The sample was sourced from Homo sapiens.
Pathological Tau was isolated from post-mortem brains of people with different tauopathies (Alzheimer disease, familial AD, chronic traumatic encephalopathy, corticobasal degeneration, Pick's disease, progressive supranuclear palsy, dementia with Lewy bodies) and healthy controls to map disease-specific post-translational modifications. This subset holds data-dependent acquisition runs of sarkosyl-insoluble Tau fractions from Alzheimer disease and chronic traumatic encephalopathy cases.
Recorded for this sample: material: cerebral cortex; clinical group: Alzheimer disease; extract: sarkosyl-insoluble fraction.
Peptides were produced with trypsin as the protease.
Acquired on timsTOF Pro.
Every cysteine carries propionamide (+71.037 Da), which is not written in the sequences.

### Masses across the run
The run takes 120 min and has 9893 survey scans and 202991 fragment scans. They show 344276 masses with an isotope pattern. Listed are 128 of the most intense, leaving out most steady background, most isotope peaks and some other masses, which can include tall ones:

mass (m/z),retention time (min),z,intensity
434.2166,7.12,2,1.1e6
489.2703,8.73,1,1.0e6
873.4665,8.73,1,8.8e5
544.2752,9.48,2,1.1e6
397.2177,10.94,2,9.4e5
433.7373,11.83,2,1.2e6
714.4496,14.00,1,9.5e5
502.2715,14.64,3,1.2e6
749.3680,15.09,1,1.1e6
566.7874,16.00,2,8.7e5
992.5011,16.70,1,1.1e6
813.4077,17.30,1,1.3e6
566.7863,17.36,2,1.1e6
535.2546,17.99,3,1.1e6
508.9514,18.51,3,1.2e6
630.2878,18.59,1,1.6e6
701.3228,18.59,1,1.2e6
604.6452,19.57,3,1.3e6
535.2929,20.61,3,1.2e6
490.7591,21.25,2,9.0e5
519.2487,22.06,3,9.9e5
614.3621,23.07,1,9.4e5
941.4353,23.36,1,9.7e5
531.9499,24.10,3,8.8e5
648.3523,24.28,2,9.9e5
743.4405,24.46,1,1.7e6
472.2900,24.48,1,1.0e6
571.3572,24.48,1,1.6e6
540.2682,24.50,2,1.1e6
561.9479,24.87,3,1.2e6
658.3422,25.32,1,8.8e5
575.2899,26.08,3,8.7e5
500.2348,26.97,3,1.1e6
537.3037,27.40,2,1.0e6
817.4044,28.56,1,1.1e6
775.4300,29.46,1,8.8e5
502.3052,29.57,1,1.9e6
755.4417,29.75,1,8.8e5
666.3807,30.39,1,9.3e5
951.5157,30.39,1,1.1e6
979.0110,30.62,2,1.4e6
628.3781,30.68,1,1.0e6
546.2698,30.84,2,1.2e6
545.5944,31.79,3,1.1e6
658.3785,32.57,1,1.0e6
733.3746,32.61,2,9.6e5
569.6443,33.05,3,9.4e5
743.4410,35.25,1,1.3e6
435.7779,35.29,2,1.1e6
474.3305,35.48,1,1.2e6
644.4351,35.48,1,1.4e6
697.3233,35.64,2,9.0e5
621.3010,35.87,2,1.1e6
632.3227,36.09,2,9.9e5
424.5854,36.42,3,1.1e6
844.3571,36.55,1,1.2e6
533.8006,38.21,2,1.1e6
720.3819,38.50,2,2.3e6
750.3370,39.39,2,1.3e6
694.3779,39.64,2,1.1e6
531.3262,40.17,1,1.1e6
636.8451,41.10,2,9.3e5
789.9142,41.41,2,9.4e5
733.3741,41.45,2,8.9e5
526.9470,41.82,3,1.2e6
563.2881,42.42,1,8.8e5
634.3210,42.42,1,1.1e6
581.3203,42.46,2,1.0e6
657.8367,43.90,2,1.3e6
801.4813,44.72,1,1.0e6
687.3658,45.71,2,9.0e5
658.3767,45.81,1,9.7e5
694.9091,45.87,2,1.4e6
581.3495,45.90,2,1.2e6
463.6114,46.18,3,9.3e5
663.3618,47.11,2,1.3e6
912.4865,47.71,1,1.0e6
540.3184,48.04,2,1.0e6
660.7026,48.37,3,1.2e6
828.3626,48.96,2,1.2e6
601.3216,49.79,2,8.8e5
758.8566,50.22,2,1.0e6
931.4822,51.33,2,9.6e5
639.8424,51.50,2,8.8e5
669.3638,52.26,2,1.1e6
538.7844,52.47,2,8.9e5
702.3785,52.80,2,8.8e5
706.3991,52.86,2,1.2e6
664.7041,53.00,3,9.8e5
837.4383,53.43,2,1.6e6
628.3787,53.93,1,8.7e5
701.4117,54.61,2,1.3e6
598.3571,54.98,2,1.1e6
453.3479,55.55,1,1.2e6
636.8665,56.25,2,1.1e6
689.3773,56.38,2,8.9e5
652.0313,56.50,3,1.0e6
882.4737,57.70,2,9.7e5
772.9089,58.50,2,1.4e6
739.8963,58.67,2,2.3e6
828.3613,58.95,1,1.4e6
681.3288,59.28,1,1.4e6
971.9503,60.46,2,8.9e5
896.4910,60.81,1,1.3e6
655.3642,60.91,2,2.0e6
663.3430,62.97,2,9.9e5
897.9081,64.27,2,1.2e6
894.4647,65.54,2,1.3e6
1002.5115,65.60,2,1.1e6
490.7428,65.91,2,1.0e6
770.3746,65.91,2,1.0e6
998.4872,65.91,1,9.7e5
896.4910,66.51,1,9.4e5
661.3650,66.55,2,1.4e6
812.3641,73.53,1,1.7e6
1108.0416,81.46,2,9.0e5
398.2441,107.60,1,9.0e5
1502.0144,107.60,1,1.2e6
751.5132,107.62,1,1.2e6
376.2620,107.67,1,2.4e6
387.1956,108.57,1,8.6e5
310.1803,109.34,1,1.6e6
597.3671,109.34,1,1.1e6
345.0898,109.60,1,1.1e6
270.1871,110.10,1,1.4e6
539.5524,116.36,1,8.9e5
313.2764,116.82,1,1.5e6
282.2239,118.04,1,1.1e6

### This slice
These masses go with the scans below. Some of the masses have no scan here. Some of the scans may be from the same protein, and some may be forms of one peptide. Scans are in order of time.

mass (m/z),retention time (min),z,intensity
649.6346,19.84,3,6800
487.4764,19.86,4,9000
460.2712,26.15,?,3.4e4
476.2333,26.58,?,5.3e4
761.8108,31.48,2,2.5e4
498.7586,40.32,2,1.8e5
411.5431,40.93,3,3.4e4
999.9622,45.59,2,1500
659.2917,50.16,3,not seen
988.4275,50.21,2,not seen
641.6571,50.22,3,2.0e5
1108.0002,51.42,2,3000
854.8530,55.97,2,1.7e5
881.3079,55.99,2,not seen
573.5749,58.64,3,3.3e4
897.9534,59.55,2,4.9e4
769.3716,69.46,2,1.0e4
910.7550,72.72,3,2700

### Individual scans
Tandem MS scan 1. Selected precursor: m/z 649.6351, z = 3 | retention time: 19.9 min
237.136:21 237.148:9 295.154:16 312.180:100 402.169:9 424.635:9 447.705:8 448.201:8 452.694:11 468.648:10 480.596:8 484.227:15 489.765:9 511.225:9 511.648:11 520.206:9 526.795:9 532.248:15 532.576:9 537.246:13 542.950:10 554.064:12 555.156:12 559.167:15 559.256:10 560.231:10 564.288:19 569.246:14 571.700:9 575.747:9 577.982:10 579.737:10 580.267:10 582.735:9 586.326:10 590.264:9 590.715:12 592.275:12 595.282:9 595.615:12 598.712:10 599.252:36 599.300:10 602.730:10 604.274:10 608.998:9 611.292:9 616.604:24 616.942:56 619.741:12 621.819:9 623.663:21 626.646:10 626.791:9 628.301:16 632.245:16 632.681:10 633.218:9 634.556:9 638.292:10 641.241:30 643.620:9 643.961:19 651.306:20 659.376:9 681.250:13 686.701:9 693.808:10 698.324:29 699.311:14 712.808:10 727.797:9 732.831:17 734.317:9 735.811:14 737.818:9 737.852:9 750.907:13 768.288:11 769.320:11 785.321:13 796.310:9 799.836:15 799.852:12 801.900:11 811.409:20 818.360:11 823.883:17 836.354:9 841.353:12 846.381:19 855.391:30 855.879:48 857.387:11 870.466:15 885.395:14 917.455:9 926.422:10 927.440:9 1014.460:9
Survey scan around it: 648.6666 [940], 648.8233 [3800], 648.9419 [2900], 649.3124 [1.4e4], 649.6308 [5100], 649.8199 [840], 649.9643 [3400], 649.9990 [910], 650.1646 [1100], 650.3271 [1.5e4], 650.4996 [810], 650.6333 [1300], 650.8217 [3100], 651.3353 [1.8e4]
Assignments:
312.180 → y2+
484.227 → y4+
599.252 → y5+
698.324 → y6+
811.409 → y7+
926.422 → y8+
532.248 → y9++
604.274 → y11++
855.879 → y15++
237.136 → b2+
511.225 → b9++
818.360 → b15++
295.154 → y2-NH3+
595.282 → y11-H2O++
823.883 → y15-CH4SO++
560.231 → b10-NH3++
628.301 → precursor-CH4SO+++
643.620 → precursor-H2O+++
643.961 → precursor-NH3+++
Candidate: VHLENM(+15.99)GSHDIVDGN(+0.98)HR
Confidence in the match: confident, 99%

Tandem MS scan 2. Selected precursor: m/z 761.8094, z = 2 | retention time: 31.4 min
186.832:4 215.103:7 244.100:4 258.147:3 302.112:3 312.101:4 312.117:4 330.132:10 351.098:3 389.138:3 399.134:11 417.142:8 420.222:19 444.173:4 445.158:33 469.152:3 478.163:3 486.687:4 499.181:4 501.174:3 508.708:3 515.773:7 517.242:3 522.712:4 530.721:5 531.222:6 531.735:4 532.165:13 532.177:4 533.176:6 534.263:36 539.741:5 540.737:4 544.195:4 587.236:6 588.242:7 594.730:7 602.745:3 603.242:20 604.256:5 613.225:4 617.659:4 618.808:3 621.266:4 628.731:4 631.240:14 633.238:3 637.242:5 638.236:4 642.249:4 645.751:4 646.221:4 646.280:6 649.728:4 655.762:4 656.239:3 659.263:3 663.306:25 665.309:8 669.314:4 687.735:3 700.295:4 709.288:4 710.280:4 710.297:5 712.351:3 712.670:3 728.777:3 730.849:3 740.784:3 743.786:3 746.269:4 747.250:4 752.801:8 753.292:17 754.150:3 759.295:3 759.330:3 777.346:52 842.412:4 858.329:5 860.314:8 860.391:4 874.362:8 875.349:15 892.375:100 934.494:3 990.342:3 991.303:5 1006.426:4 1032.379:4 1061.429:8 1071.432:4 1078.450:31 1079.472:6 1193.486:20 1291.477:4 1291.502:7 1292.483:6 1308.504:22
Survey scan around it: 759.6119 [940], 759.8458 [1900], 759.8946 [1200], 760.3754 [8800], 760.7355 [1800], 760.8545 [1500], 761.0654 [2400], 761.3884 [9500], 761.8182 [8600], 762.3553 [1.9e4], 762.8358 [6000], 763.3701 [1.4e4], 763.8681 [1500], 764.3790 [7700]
Assignments:
420.222 → y4+
534.263 → y5+
663.306 → y6+
777.346 → y7+
892.375 → y8+
1078.450 → y9+
539.741 → y9++
1193.486 → y10+
1308.504 → y11+
215.103 → b2+
330.132 → b3+
445.158 → b4+
631.240 → b5+
746.269 → b6+
860.314 → b7+
517.242 → y5-NH3+
646.280 → y6-NH3+
759.330 → y7-H2O+
874.362 → y8-H2O+
875.349 → y8-NH3+
1061.429 → y9-NH3+
530.721 → y9-H2O++
531.222 → y9-NH3++
588.242 → y10-H2O++
1291.477 → y11-NH3+
645.751 → y11-H2O++
312.117 → b3-H2O+
613.225 → b5-H2O+
603.242 → a5+
752.801 → precursor-H2O++
753.292 → precursor-NH3++
302.112 → internal DW
417.142 → internal DDW
532.165 → internal DDWD
1292.483 → y11-NH3+ 13C
Candidate: DVDDWDNENSSAR
Confidence in the match: confident, 99%

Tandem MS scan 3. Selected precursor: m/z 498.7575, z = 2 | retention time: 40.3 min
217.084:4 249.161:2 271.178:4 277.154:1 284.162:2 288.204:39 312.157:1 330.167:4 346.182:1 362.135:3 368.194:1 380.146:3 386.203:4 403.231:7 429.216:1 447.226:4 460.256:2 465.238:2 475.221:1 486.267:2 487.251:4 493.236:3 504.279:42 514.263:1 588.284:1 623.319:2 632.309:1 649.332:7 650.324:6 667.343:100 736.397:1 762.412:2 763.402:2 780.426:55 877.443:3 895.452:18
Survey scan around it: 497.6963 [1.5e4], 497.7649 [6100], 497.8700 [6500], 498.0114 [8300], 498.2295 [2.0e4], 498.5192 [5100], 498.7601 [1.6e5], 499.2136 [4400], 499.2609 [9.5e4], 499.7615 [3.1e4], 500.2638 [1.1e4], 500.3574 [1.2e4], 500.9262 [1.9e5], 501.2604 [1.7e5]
Assignments:
288.204 → y2+
403.231 → y3+
504.279 → y4+
667.343 → y5+
780.426 → y6+
895.452 → y7+
217.084 → b2+
330.167 → b3+
493.236 → b4+
271.178 → y2-NH3+
386.203 → y3-NH3+
486.267 → y4-H2O+
487.251 → y4-NH3+
649.332 → y5-H2O+
650.324 → y5-NH3+
762.412 → y6-H2O+
763.402 → y6-NH3+
877.443 → y7-H2O+
312.157 → b3-H2O+
475.221 → b4-H2O+
465.238 → a4+
249.161 → internal LY-CO
277.154 → internal LY
362.135 → internal YTD-H2O
380.146 → internal YTD
Candidate: TDLYTDLR
Confidence in the match: confident, 99%

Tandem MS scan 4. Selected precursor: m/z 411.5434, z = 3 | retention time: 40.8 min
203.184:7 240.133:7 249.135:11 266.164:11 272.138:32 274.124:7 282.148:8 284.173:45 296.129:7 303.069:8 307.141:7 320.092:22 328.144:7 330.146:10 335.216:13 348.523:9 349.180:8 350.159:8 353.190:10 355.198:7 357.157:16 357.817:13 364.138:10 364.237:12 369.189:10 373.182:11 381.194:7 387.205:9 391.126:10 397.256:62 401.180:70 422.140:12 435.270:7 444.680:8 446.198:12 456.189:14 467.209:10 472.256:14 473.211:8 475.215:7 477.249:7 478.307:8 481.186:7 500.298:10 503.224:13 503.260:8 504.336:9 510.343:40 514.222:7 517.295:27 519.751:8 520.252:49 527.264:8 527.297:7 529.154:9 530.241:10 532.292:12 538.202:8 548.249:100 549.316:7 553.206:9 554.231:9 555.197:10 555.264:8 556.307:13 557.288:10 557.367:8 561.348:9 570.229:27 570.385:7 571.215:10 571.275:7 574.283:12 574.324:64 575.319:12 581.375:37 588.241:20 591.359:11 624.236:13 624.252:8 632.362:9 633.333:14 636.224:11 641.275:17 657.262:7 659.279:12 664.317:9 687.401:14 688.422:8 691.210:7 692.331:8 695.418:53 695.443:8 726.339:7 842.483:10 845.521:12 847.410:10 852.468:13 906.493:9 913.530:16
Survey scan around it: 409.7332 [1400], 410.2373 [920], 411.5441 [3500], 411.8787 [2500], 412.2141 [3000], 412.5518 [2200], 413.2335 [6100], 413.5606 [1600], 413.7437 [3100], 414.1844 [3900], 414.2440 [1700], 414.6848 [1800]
Assignments:
284.173 → y2+
397.256 → y3+
510.343 → y4+
581.375 → y5+
695.418 → y6+
842.483 → y7+
913.530 → y8+
320.092 → b3+
391.126 → b4+
538.202 → b5+
266.164 → y2-H2O+
588.241 → b6-CH4SO+
659.279 → b7-CH4SO+
364.237 → internal LIH
435.270 → internal ALIH
Candidate: DGM(+15.99)AFNALIHK
Confidence in the match: confident, 99%

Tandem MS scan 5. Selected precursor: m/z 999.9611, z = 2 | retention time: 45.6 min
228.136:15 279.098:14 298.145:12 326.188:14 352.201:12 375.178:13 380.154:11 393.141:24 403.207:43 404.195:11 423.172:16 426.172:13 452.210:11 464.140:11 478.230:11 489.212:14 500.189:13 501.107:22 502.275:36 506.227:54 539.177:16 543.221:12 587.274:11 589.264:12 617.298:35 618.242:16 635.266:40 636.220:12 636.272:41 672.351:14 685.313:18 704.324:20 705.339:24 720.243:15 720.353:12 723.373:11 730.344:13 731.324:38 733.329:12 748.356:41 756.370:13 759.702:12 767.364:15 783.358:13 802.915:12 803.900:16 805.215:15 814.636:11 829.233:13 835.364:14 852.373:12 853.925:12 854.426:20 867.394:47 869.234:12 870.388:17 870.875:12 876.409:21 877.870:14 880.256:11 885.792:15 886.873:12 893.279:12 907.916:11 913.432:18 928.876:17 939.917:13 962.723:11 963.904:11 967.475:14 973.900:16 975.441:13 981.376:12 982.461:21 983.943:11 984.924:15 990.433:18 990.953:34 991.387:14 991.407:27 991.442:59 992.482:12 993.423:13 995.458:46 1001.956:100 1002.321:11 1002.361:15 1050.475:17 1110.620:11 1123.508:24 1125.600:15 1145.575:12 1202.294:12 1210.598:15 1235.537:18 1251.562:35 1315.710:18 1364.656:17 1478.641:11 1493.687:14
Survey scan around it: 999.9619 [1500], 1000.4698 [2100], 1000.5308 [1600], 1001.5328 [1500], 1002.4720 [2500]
Assignments:
403.207 → y3+
502.275 → y4+
617.298 → y5+
704.324 → y6+
867.394 → y7+
995.458 → y8+
1123.508 → y9+
1251.562 → y10+
1364.656 → y11+
1493.687 → y12+
803.900 → y13++
279.098 → b2+
393.141 → b3+
506.227 → b4+
635.266 → b5+
748.356 → b6+
876.409 → b7+
618.242 → b5-NH3+
730.344 → b6-H2O+
731.324 → b6-NH3+
478.230 → a4+
720.353 → a6+
990.953 → precursor-H2O++
991.442 → precursor-NH3++
Candidate: YDNIEIQQQYSDVNNR
Confidence in the match: confident, 99%

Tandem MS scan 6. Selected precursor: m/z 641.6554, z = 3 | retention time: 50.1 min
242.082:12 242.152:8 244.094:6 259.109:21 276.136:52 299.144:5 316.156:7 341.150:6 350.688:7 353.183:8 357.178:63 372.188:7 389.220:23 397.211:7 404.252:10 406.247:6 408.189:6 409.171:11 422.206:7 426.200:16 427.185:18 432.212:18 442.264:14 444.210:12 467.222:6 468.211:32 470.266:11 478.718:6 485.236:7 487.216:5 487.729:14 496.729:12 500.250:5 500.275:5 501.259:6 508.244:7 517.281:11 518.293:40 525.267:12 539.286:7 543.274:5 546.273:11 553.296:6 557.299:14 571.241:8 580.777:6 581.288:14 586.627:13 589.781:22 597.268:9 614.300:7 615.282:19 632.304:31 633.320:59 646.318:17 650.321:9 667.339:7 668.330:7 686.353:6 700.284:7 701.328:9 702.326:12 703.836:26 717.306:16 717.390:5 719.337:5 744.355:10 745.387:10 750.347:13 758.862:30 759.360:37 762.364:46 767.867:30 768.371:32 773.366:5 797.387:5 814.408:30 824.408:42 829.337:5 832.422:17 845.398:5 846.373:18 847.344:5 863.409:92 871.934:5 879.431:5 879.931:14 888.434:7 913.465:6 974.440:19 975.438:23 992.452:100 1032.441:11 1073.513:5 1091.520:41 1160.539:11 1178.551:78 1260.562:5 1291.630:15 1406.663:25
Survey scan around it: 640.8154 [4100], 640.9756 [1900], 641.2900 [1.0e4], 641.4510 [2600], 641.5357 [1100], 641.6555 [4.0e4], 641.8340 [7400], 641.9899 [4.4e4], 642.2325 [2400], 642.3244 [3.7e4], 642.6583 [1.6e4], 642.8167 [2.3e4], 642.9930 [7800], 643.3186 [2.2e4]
Assignments:
404.252 → y3+
518.293 → y4+
633.320 → y5+
762.364 → y6+
863.409 → y7+
432.212 → y7++
992.452 → y8+
496.729 → y8++
1091.520 → y9+
1178.551 → y10+
589.781 → y10++
1291.630 → y11+
646.318 → y11++
1406.663 → y12+
703.836 → y12++
767.867 → y13++
888.434 → y15++
276.136 → b2+
389.220 → b3+
517.281 → b4+
632.304 → b5+
745.387 → b6+
832.422 → b7+
501.259 → y4-NH3+
744.355 → y6-H2O+
845.398 → y7-H2O+
846.373 → y7-NH3+
974.440 → y8-H2O+
975.438 → y8-NH3+
487.729 → y8-H2O++
1073.513 → y9-H2O+
1160.539 → y10-H2O+
580.777 → y10-H2O++
758.862 → y13-H2O++
759.360 → y13-NH3++
879.431 → y15-H2O++
879.931 → y15-NH3++
259.109 → b2-NH3+
372.188 → b3-NH3+
500.250 → b4-NH3+
614.300 → b5-H2O+
615.282 → b5-NH3+
814.408 → b7-H2O+
717.390 → a6+
242.152 → internal QI
244.094 → internal QD
357.178 → internal IQD
444.210 → internal QDIS
485.236 → internal QIQD
487.216 → internal EDNK
768.371 → y13++ 13C
Candidate: FQIQDISVETEDNKEK
Confidence in the match: confident, 99%

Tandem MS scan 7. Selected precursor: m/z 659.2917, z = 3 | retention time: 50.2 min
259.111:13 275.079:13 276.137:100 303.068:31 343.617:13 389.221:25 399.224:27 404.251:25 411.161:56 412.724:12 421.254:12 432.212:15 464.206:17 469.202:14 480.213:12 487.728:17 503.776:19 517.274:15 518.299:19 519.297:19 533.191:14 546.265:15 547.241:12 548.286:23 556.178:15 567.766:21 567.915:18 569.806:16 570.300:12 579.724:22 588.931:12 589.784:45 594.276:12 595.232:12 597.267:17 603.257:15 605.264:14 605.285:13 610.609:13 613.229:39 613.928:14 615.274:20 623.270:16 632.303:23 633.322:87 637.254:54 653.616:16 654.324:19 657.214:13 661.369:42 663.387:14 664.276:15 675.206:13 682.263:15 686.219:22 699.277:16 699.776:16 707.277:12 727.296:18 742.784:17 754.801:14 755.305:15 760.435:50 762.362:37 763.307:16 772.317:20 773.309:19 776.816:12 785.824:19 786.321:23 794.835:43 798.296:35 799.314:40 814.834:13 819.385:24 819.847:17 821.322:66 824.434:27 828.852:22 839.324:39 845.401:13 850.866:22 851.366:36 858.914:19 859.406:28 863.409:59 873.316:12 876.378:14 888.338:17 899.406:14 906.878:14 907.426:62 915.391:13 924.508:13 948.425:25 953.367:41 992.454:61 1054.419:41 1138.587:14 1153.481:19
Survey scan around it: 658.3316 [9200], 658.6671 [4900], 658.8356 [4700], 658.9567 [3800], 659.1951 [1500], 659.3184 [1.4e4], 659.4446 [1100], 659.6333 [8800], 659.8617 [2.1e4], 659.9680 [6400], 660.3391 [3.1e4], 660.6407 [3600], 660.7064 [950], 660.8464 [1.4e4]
Compared with scan 6, the neutral mass is about 52.91 Da heavier. Shared peaks include that scan's y3+, y4+, y5+, y6+, y7+, y7++, y8+ and y10++. Moved by the same mass: scan 6's b6+ to 798.296.
Assignments:
404.251 → y3+
518.299 → y4+
633.322 → y5+
762.362 → y6+
863.409 → y7+
432.212 → y7++
992.454 → y8+
546.265 → y9++
589.784 → y10++
276.137 → b2+
389.221 → b3+
517.274 → b4+
798.296 → b6+
850.866 → b14++
915.391 → b15++
845.401 → y7-H2O+
487.728 → y8-H2O++
259.111 → b2-NH3+
906.878 → b15-NH3++
653.616 → precursor-NH3+++
851.366 → b14++ 13C
Candidate: FQIQDISVETEDNKEK and an iron(III) ion in place of three protons (+52.911 Da), position not fixed by the fragments
Confidence in the match: probable, 90%

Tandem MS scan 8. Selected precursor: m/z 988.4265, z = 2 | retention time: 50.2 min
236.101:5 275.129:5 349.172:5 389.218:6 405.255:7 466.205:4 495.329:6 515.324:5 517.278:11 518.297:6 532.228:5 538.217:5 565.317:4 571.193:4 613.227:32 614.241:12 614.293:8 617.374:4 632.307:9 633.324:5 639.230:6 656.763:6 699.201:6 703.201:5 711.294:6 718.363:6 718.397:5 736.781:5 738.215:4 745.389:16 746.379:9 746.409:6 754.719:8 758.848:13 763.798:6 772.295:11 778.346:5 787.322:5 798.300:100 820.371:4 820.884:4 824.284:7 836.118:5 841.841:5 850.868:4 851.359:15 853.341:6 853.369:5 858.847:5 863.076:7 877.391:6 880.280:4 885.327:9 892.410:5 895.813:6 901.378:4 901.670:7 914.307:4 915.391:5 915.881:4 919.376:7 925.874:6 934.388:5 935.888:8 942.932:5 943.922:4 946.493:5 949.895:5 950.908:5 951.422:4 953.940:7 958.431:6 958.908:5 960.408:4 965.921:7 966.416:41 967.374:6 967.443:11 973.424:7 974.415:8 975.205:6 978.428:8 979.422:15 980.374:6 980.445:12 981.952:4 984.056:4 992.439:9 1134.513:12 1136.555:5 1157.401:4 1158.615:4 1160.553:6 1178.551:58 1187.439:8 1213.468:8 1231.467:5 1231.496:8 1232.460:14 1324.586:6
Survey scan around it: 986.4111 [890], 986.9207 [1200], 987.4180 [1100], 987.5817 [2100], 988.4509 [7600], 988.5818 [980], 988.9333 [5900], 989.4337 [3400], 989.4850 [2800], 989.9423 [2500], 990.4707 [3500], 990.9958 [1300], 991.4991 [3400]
Same neutral mass as scan 7, in a different charge state and at about the same time. The peaks in common include scan 7's b3+, b4+, b6+, b14++, b15++, y4+, y5+ and y8+.
Assignments:
518.297 → y4+
633.324 → y5+
992.439 → y8+
1178.551 → y10+
389.218 → b3+
517.278 → b4+
798.300 → b6+
885.327 → b7+
850.868 → b14++
915.391 → b15++
1160.553 → y10-H2O+
967.374 → b8-NH3+
841.841 → b14-H2O++
979.422 → precursor-H2O++
Candidate: FQIQDISVETEDNKEK and an iron(III) ion in place of three protons (+52.911 Da), position not fixed by the fragments
Confidence in the match: probable, 90%

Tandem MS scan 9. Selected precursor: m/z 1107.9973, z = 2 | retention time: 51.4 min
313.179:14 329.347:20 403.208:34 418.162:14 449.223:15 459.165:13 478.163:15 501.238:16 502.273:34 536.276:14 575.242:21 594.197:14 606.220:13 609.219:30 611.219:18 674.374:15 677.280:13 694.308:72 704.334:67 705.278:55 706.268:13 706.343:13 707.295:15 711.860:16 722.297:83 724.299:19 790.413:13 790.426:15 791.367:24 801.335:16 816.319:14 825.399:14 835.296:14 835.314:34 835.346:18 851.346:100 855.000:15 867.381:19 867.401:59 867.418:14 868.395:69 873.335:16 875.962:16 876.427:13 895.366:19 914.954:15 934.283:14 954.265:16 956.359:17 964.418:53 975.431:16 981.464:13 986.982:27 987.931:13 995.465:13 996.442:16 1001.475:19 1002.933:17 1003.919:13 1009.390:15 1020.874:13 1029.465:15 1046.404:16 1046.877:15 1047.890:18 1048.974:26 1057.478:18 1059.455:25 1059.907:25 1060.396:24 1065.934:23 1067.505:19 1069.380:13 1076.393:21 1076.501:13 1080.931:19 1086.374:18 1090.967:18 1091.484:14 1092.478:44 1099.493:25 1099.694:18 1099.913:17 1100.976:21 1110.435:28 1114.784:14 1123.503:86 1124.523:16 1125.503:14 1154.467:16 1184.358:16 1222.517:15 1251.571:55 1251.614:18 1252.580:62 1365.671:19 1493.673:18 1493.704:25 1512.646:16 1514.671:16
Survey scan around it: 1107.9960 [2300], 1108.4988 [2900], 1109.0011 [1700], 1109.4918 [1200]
Against scan 5, this peptide measures about 216.07 Da heavier. The peaks in common include scan 5's y3+, y4+, y6+, y7+, y8+, y9+, y10+ and y12+. Moved by the same mass: that scan's b3+ to 609.219 (b5+ here), b4+ to 722.297 (b6+ here), b5+ to 851.346 (b7+ here), b6+ to 964.418 (b8+ here), b7+ to 1092.478 (b9+ here).
Assignments:
403.208 → y3+
502.273 → y4+
704.334 → y6+
867.401 → y7+
995.465 → y8+
1123.503 → y9+
1251.571 → y10+
1493.704 → y12+
1057.478 → y17++
609.219 → b5+
722.297 → b6+
851.346 → b7+
964.418 → b8+
1092.478 → b9+
1048.974 → y17-NH3++
705.278 → b6-NH3+
1493.673 → b12-H2O+
694.308 → a6+
1099.493 → precursor-NH3++
1252.580 → y10+ 13C
Candidate: TDYDNIEIQQQYSDVNNR
Confidence in the match: confident, 99%

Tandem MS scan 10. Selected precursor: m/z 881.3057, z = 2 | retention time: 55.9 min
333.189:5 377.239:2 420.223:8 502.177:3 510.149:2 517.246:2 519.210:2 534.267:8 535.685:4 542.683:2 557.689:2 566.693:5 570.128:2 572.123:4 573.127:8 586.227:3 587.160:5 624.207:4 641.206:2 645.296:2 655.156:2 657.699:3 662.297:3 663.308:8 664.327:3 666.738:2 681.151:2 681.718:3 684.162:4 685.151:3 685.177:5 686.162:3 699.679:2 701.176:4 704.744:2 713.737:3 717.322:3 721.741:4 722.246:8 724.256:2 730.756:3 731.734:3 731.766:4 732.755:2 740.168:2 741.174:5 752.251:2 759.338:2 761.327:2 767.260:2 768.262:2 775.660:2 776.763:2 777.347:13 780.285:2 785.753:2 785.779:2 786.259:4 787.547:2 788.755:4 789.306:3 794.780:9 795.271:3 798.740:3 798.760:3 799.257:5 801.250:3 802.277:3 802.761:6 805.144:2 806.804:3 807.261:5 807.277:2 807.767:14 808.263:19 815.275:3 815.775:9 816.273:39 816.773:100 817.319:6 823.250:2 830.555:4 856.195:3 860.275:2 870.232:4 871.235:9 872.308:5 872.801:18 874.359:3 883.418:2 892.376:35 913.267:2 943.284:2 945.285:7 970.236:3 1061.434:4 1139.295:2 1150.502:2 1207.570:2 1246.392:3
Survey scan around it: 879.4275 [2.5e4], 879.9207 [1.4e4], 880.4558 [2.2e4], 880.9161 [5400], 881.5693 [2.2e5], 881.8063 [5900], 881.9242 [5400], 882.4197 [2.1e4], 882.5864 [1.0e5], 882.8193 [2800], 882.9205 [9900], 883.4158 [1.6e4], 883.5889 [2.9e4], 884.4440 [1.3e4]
Compared with scan 2, this peptide measures about 238.99 Da heavier. Recurring here: scan 2's y4+, y5+, y6+ and y7+.
Assignments:
333.189 → y3+
420.223 → y4+
534.267 → y5+
663.308 → y6+
777.347 → y7+
945.285 → y8+
1246.392 → y10+
730.756 → y12++
817.319 → b6+
517.246 → y5-NH3+
645.296 → y6-H2O+
759.338 → y7-H2O+
721.741 → y12-H2O++
722.246 → y12-NH3++
872.308 → precursor-H2O++
872.801 → precursor-NH3++
Candidate: WDVDDWDNENSSAR plus an iron(III) ion in place of three protons (+52.911 Da), site not determined
Confidence in the match: probable, 90%

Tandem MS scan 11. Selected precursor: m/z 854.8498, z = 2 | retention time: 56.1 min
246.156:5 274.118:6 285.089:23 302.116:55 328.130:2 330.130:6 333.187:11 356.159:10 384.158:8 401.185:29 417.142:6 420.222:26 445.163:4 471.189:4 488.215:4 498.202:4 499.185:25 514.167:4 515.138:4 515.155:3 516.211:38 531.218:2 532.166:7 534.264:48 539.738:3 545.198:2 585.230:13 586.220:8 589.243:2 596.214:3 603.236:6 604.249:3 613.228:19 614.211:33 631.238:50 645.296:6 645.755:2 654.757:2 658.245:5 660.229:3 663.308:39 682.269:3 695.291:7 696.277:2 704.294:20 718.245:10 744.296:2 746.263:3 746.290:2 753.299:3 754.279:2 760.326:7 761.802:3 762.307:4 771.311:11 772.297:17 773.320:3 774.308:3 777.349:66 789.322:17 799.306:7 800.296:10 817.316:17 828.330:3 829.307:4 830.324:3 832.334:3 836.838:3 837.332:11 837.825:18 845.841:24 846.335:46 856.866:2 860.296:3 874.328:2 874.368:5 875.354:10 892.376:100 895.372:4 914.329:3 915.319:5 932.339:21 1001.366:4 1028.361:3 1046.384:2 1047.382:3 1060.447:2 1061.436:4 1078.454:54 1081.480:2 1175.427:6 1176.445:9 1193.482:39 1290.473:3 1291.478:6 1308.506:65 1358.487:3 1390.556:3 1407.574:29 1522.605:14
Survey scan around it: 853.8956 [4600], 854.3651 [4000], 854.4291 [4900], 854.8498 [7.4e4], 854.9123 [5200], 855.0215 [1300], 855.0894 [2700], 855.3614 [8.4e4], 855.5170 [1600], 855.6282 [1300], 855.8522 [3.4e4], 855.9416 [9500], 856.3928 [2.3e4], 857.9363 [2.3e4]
Against scan 10, the neutral mass is about 52.91 Da lighter. The peaks in common include that scan's b6+, y3+, y4+, y5+, y6+ and y7+. Shifted by that mass, divided by the ion's charge: scan 10's y8+ to 892.376, y10+ to 1193.482, y12++ to 704.294.
Assignments:
246.156 → y2+
333.187 → y3+
420.222 → y4+
534.264 → y5+
663.308 → y6+
777.349 → y7+
892.376 → y8+
1078.454 → y9+
539.738 → y9++
1193.482 → y10+
1308.506 → y11+
654.757 → y11++
1407.574 → y12+
704.294 → y12++
1522.605 → y13+
761.802 → y13++
302.116 → b2+
401.185 → b3+
516.211 → b4+
631.238 → b5+
817.316 → b6+
932.339 → b7+
1046.384 → b8+
1175.427 → b9+
645.296 → y6-H2O+
760.326 → y7-NH3+
874.368 → y8-H2O+
875.354 → y8-NH3+
1060.447 → y9-H2O+
1061.436 → y9-NH3+
531.218 → y9-NH3++
1176.445 → y10-NH3+
1291.478 → y11-NH3+
645.755 → y11-H2O++
1390.556 → y12-NH3+
695.291 → y12-H2O++
753.299 → y13-NH3++
498.202 → b4-H2O+
613.228 → b5-H2O+
799.306 → b6-H2O+
914.329 → b7-H2O+
1028.361 → b8-H2O+
1358.487 → b11-H2O+
274.118 → a2+
488.215 → a4+
789.322 → a6+
845.841 → precursor-H2O++
846.335 → precursor-NH3++
330.130 → internal DVD
417.142 → internal DDW
532.166 → internal DDWD
545.198 → internal WDNE
762.307 → y13++ 13C
1047.382 → b8+ 13C
Candidate: WDVDDWDNENSSAR
Confidence in the match: confident, 99%

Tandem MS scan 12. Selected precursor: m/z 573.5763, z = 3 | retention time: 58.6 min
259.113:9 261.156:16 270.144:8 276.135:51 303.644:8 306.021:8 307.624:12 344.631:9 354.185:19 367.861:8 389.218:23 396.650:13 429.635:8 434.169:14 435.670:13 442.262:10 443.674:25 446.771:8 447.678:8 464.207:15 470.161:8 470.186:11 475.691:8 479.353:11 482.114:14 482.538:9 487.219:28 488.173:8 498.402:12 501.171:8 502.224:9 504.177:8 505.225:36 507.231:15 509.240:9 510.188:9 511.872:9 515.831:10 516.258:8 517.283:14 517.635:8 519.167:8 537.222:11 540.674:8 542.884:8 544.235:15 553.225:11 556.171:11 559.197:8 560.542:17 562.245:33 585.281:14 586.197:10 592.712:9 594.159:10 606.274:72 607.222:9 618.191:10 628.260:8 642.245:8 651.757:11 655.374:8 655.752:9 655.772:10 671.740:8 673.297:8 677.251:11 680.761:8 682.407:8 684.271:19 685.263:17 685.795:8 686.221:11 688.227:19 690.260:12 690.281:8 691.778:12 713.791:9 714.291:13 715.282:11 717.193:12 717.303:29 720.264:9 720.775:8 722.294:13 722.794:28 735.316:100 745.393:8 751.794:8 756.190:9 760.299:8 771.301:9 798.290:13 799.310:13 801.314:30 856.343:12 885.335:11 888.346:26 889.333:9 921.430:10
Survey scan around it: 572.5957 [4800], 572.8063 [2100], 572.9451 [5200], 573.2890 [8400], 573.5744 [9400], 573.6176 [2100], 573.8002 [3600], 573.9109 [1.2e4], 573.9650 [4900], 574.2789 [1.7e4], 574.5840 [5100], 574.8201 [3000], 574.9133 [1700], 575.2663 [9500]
Against scan 8, this peptide measures about 257.13 Da lighter. The peaks in common include scan 8's b3+, b4+, b6+ and b7+. Shifted by that mass: scan 8's y8+ to 735.316 (y6+ here), y10+ to 921.430 (y8+ here).
Assignments:
261.156 → y2+
505.225 → y4+
606.274 → y5+
303.644 → y5++
735.316 → y6+
921.430 → y8+
722.294 → y12++
276.135 → b2+
389.218 → b3+
517.283 → b4+
798.290 → b6+
885.335 → b7+
487.219 → y4-H2O+
717.303 → y6-H2O+
509.240 → y9-NH3++
592.712 → y10-H2O++
713.791 → y12-NH3++
714.291 → y12-NH3++ 13C
Candidate: FQIQDISVETEDNK, carrying an iron(III) ion in place of three protons (+52.911 Da) at an undetermined site
Confidence in the match: probable, 90%

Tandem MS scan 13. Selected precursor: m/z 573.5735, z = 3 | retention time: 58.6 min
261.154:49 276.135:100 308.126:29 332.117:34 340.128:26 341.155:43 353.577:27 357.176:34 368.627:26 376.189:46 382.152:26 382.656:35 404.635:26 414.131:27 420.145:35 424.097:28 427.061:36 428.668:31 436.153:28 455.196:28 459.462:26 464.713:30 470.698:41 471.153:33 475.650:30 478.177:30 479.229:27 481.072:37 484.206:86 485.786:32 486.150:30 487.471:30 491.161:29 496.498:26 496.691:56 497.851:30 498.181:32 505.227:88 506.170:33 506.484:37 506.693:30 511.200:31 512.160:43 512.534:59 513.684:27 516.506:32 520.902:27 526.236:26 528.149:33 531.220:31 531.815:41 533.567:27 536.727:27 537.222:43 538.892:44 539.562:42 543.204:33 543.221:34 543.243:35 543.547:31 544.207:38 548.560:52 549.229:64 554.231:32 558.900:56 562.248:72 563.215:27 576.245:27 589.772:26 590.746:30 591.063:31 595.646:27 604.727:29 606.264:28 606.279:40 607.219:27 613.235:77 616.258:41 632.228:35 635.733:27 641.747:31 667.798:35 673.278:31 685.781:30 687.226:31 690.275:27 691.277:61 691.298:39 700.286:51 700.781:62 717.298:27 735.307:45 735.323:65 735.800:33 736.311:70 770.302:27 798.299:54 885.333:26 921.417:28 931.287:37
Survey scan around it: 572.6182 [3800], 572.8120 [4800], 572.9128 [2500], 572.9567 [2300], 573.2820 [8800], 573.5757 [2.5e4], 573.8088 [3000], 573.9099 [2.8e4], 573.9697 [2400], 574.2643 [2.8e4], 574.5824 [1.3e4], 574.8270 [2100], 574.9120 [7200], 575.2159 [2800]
Assignments:
261.154 → y2+
376.189 → y3+
505.227 → y4+
606.279 → y5+
735.323 → y6+
921.417 → y8+
276.135 → b2+
798.299 → b6+
885.333 → b7+
717.298 → y6-H2O+
770.302 → a6+
Candidate: FQIQDISVETEDNK with an iron(III) ion in place of three protons (+52.911 Da) (unlocalised)
Confidence in the match: possible, 40%

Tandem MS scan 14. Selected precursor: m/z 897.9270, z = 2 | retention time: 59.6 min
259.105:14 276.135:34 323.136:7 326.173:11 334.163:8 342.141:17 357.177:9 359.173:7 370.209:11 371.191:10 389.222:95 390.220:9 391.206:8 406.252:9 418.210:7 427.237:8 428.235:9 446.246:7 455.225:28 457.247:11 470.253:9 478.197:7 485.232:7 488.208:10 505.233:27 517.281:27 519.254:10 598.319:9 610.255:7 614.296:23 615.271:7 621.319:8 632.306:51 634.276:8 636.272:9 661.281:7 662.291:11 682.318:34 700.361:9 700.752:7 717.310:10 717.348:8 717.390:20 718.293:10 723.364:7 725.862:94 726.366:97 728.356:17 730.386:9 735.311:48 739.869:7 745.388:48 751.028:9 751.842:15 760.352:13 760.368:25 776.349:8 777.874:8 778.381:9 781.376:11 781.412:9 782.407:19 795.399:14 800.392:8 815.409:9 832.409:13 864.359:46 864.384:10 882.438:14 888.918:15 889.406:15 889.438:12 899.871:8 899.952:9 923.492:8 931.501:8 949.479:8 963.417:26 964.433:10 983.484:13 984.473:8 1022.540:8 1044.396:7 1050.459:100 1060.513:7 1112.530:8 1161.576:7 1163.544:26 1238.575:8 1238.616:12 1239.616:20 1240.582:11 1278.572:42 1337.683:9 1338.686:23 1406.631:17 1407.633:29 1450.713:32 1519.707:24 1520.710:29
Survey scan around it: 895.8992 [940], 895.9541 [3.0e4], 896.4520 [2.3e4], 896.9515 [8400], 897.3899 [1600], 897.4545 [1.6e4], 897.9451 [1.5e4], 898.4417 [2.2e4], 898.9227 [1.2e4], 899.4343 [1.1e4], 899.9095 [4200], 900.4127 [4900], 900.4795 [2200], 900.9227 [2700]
Relative to scan 6, the neutral mass is about 128.10 Da lighter. The peaks in common include scan 6's b2+, b3+, b4+, b5+, b6+ and b7+. Moved by the same mass: scan 6's y7+ to 735.311 (y6+ here), y8+ to 864.359 (y7+ here), y9+ to 963.417 (y8+ here), y10+ to 1050.459 (y9+ here), y11+ to 1163.544 (y10+ here).
Assignments:
505.233 → y4+
634.276 → y5+
735.311 → y6+
864.359 → y7+
963.417 → y8+
1050.459 → y9+
1163.544 → y10+
1278.572 → y11+
1406.631 → y12+
760.352 → y13++
276.135 → b2+
389.222 → b3+
517.281 → b4+
632.306 → b5+
745.388 → b6+
832.409 → b7+
931.501 → b8+
1060.513 → b9+
1161.576 → b10+
1519.707 → b13+
488.208 → y4-NH3+
717.310 → y6-H2O+
718.293 → y6-NH3+
751.842 → y13-NH3++
259.105 → b2-NH3+
614.296 → b5-H2O+
615.271 → b5-NH3+
728.356 → b6-NH3+
815.409 → b7-NH3+
717.390 → a6+
888.918 → precursor-H2O++
889.406 → precursor-NH3++
357.177 → internal IQD
370.209 → internal QIQ
1407.633 → y12+ 13C
1520.710 → b13+ 13C
Candidate: FQIQDISVETEDNKE
Confidence in the match: confident, 99%

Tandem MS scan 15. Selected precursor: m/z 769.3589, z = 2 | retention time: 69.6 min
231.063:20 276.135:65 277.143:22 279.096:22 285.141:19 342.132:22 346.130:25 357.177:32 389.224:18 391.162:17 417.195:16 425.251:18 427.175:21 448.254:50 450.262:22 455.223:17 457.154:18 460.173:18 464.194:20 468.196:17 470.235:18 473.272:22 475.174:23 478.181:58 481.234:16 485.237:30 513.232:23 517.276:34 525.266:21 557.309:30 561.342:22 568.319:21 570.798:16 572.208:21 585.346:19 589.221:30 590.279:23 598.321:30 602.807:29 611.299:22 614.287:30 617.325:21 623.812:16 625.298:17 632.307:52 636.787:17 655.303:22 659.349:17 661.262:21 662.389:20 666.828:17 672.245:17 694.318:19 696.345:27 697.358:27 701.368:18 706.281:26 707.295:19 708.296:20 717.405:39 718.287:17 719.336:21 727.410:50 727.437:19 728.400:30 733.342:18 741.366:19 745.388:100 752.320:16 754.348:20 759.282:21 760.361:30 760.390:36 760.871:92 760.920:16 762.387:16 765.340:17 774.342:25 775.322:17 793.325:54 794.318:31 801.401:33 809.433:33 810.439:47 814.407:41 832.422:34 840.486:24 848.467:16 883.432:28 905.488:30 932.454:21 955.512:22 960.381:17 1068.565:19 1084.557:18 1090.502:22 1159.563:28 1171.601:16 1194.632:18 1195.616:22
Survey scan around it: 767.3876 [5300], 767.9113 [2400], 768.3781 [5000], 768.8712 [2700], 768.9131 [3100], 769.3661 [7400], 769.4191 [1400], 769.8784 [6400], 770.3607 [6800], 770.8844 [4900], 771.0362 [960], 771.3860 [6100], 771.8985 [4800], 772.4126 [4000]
Relative to scan 14, the neutral mass is about 257.14 Da lighter. Recurring here: that scan's b2+, b3+, b4+, b5+, b6+ and b7+. Shifted by that mass: scan 14's y6+ to 478.181 (y4+ here), y8+ to 706.281 (y6+ here), y9+ to 793.325 (y7+ here).
Assignments:
478.181 → y4+
706.281 → y6+
793.325 → y7+
276.135 → b2+
389.224 → b3+
517.276 → b4+
632.307 → b5+
745.388 → b6+
832.422 → b7+
231.063 → y2-NH3+
460.173 → y4-H2O+
589.221 → y5-H2O+
775.322 → y7-H2O+
614.287 → b5-H2O+
814.407 → b7-H2O+
760.361 → precursor-H2O++
357.177 → internal IQD
485.237 → internal QIQD
Candidate: FQIQDISVETEDN
Confidence in the match: confident, 99%

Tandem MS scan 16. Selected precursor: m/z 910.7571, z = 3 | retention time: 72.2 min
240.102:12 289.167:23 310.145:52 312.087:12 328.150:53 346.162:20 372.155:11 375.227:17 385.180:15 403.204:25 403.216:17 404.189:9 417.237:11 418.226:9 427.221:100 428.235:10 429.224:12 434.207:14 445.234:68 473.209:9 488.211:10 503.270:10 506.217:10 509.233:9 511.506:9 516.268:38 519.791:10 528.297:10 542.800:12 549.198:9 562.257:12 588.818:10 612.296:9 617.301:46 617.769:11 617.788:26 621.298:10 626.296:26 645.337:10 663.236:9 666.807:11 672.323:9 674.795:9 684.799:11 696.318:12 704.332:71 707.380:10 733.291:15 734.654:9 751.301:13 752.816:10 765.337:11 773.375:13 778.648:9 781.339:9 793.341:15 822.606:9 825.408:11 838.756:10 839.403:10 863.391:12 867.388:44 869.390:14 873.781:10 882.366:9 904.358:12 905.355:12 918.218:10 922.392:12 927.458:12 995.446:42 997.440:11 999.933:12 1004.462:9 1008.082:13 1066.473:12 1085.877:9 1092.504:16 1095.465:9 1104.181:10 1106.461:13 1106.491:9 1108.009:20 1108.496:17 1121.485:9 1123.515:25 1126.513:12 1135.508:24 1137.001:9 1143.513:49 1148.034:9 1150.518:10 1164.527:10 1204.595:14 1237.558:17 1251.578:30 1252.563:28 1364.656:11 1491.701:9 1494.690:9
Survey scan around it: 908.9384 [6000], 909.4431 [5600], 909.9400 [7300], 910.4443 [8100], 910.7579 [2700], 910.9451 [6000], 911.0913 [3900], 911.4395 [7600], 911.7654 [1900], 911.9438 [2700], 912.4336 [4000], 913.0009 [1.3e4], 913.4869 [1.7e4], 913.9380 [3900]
Against scan 9, the neutral mass is about 515.27 Da heavier. The peaks in common include scan 9's y3+, y6+, y7+, y8+, y9+ and y10+. Moved by the same mass: scan 9's b6+ to 1237.558 (b11+ here).
Assignments:
289.167 → y2+
403.204 → y3+
617.301 → y5+
704.332 → y6+
867.388 → y7+
434.207 → y7++
995.446 → y8+
1123.515 → y9+
562.257 → y9++
1251.578 → y10+
626.296 → y10++
1364.656 → y11+
1108.009 → y18++
1143.513 → y19++
346.162 → b3+
445.234 → b4+
516.268 → b5+
1237.558 → b11+
1106.491 → y9-NH3+
617.769 → y10-NH3++
328.150 → b3-H2O+
427.221 → b4-H2O+
1106.461 → b10-H2O+
417.237 → a4+
385.180 → internal QQQ
Candidate: (+42.01)-TTTVATDYDNIEIQQQYSDVNNR
Confidence in the match: confident, 99%

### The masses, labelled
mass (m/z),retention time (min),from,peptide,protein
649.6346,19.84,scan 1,VHLENM(+15.99)GSHDIVDGN(+0.98)HR,SPTBN1 (or a close relative)
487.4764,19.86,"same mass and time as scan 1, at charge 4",VHLENM(+15.99)GSHDIVDGN(+0.98)HR,SPTBN1 (or a close relative)
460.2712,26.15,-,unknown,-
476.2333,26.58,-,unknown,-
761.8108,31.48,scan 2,DVDDWDNENSSAR,SPTBN1
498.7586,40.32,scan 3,TDLYTDLR,SPTBN1
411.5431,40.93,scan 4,DGM(+15.99)AFNALIHK,SPTBN1
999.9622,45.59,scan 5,YDNIEIQQQYSDVNNR,SPTBN1
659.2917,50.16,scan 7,"FQIQDISVETEDNKEK plus an iron(III) ion in place of three protons (+52.911 Da), site not determined",SPTBN1 (or a close relative)
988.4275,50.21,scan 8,FQIQDISVETEDNKEK + an iron(III) ion in place of three protons (+52.911 Da) (site open),SPTBN1 (or a close relative)
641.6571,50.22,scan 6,FQIQDISVETEDNKEK,SPTBN1 (or a close relative)
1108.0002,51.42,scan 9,TDYDNIEIQQQYSDVNNR,SPTBN1
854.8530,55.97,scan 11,WDVDDWDNENSSAR,SPTBN1
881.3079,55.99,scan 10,WDVDDWDNENSSAR + an iron(III) ion in place of three protons (+52.911 Da) (site open),SPTBN1
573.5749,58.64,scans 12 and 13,FQIQDISVETEDNK with an iron(III) ion in place of three protons (+52.911 Da); the site is not settled,SPTBN1 (or a close relative)
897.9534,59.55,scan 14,FQIQDISVETEDNKE,SPTBN1 (or a close relative)
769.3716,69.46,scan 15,FQIQDISVETEDN,SPTBN1 (or a close relative)
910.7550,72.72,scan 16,(+42.01)-TTTVATDYDNIEIQQQYSDVNNR,SPTBN1

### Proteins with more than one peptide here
- Scans 1, 2, 3, 4, 5, 6, 7, 8, 9, 10, 11, 12, 14, 15 and 16: 12 peptides of Spectrin beta chain, non-erythrocytic 1 (SPTBN1, Q01082). These scans cover residues 2-38, 76-83, 128-144, 157-172 and 204-214 of its 2364 residues. 5 of the peptides could also come from a close relative. Scan 13 may belong here too.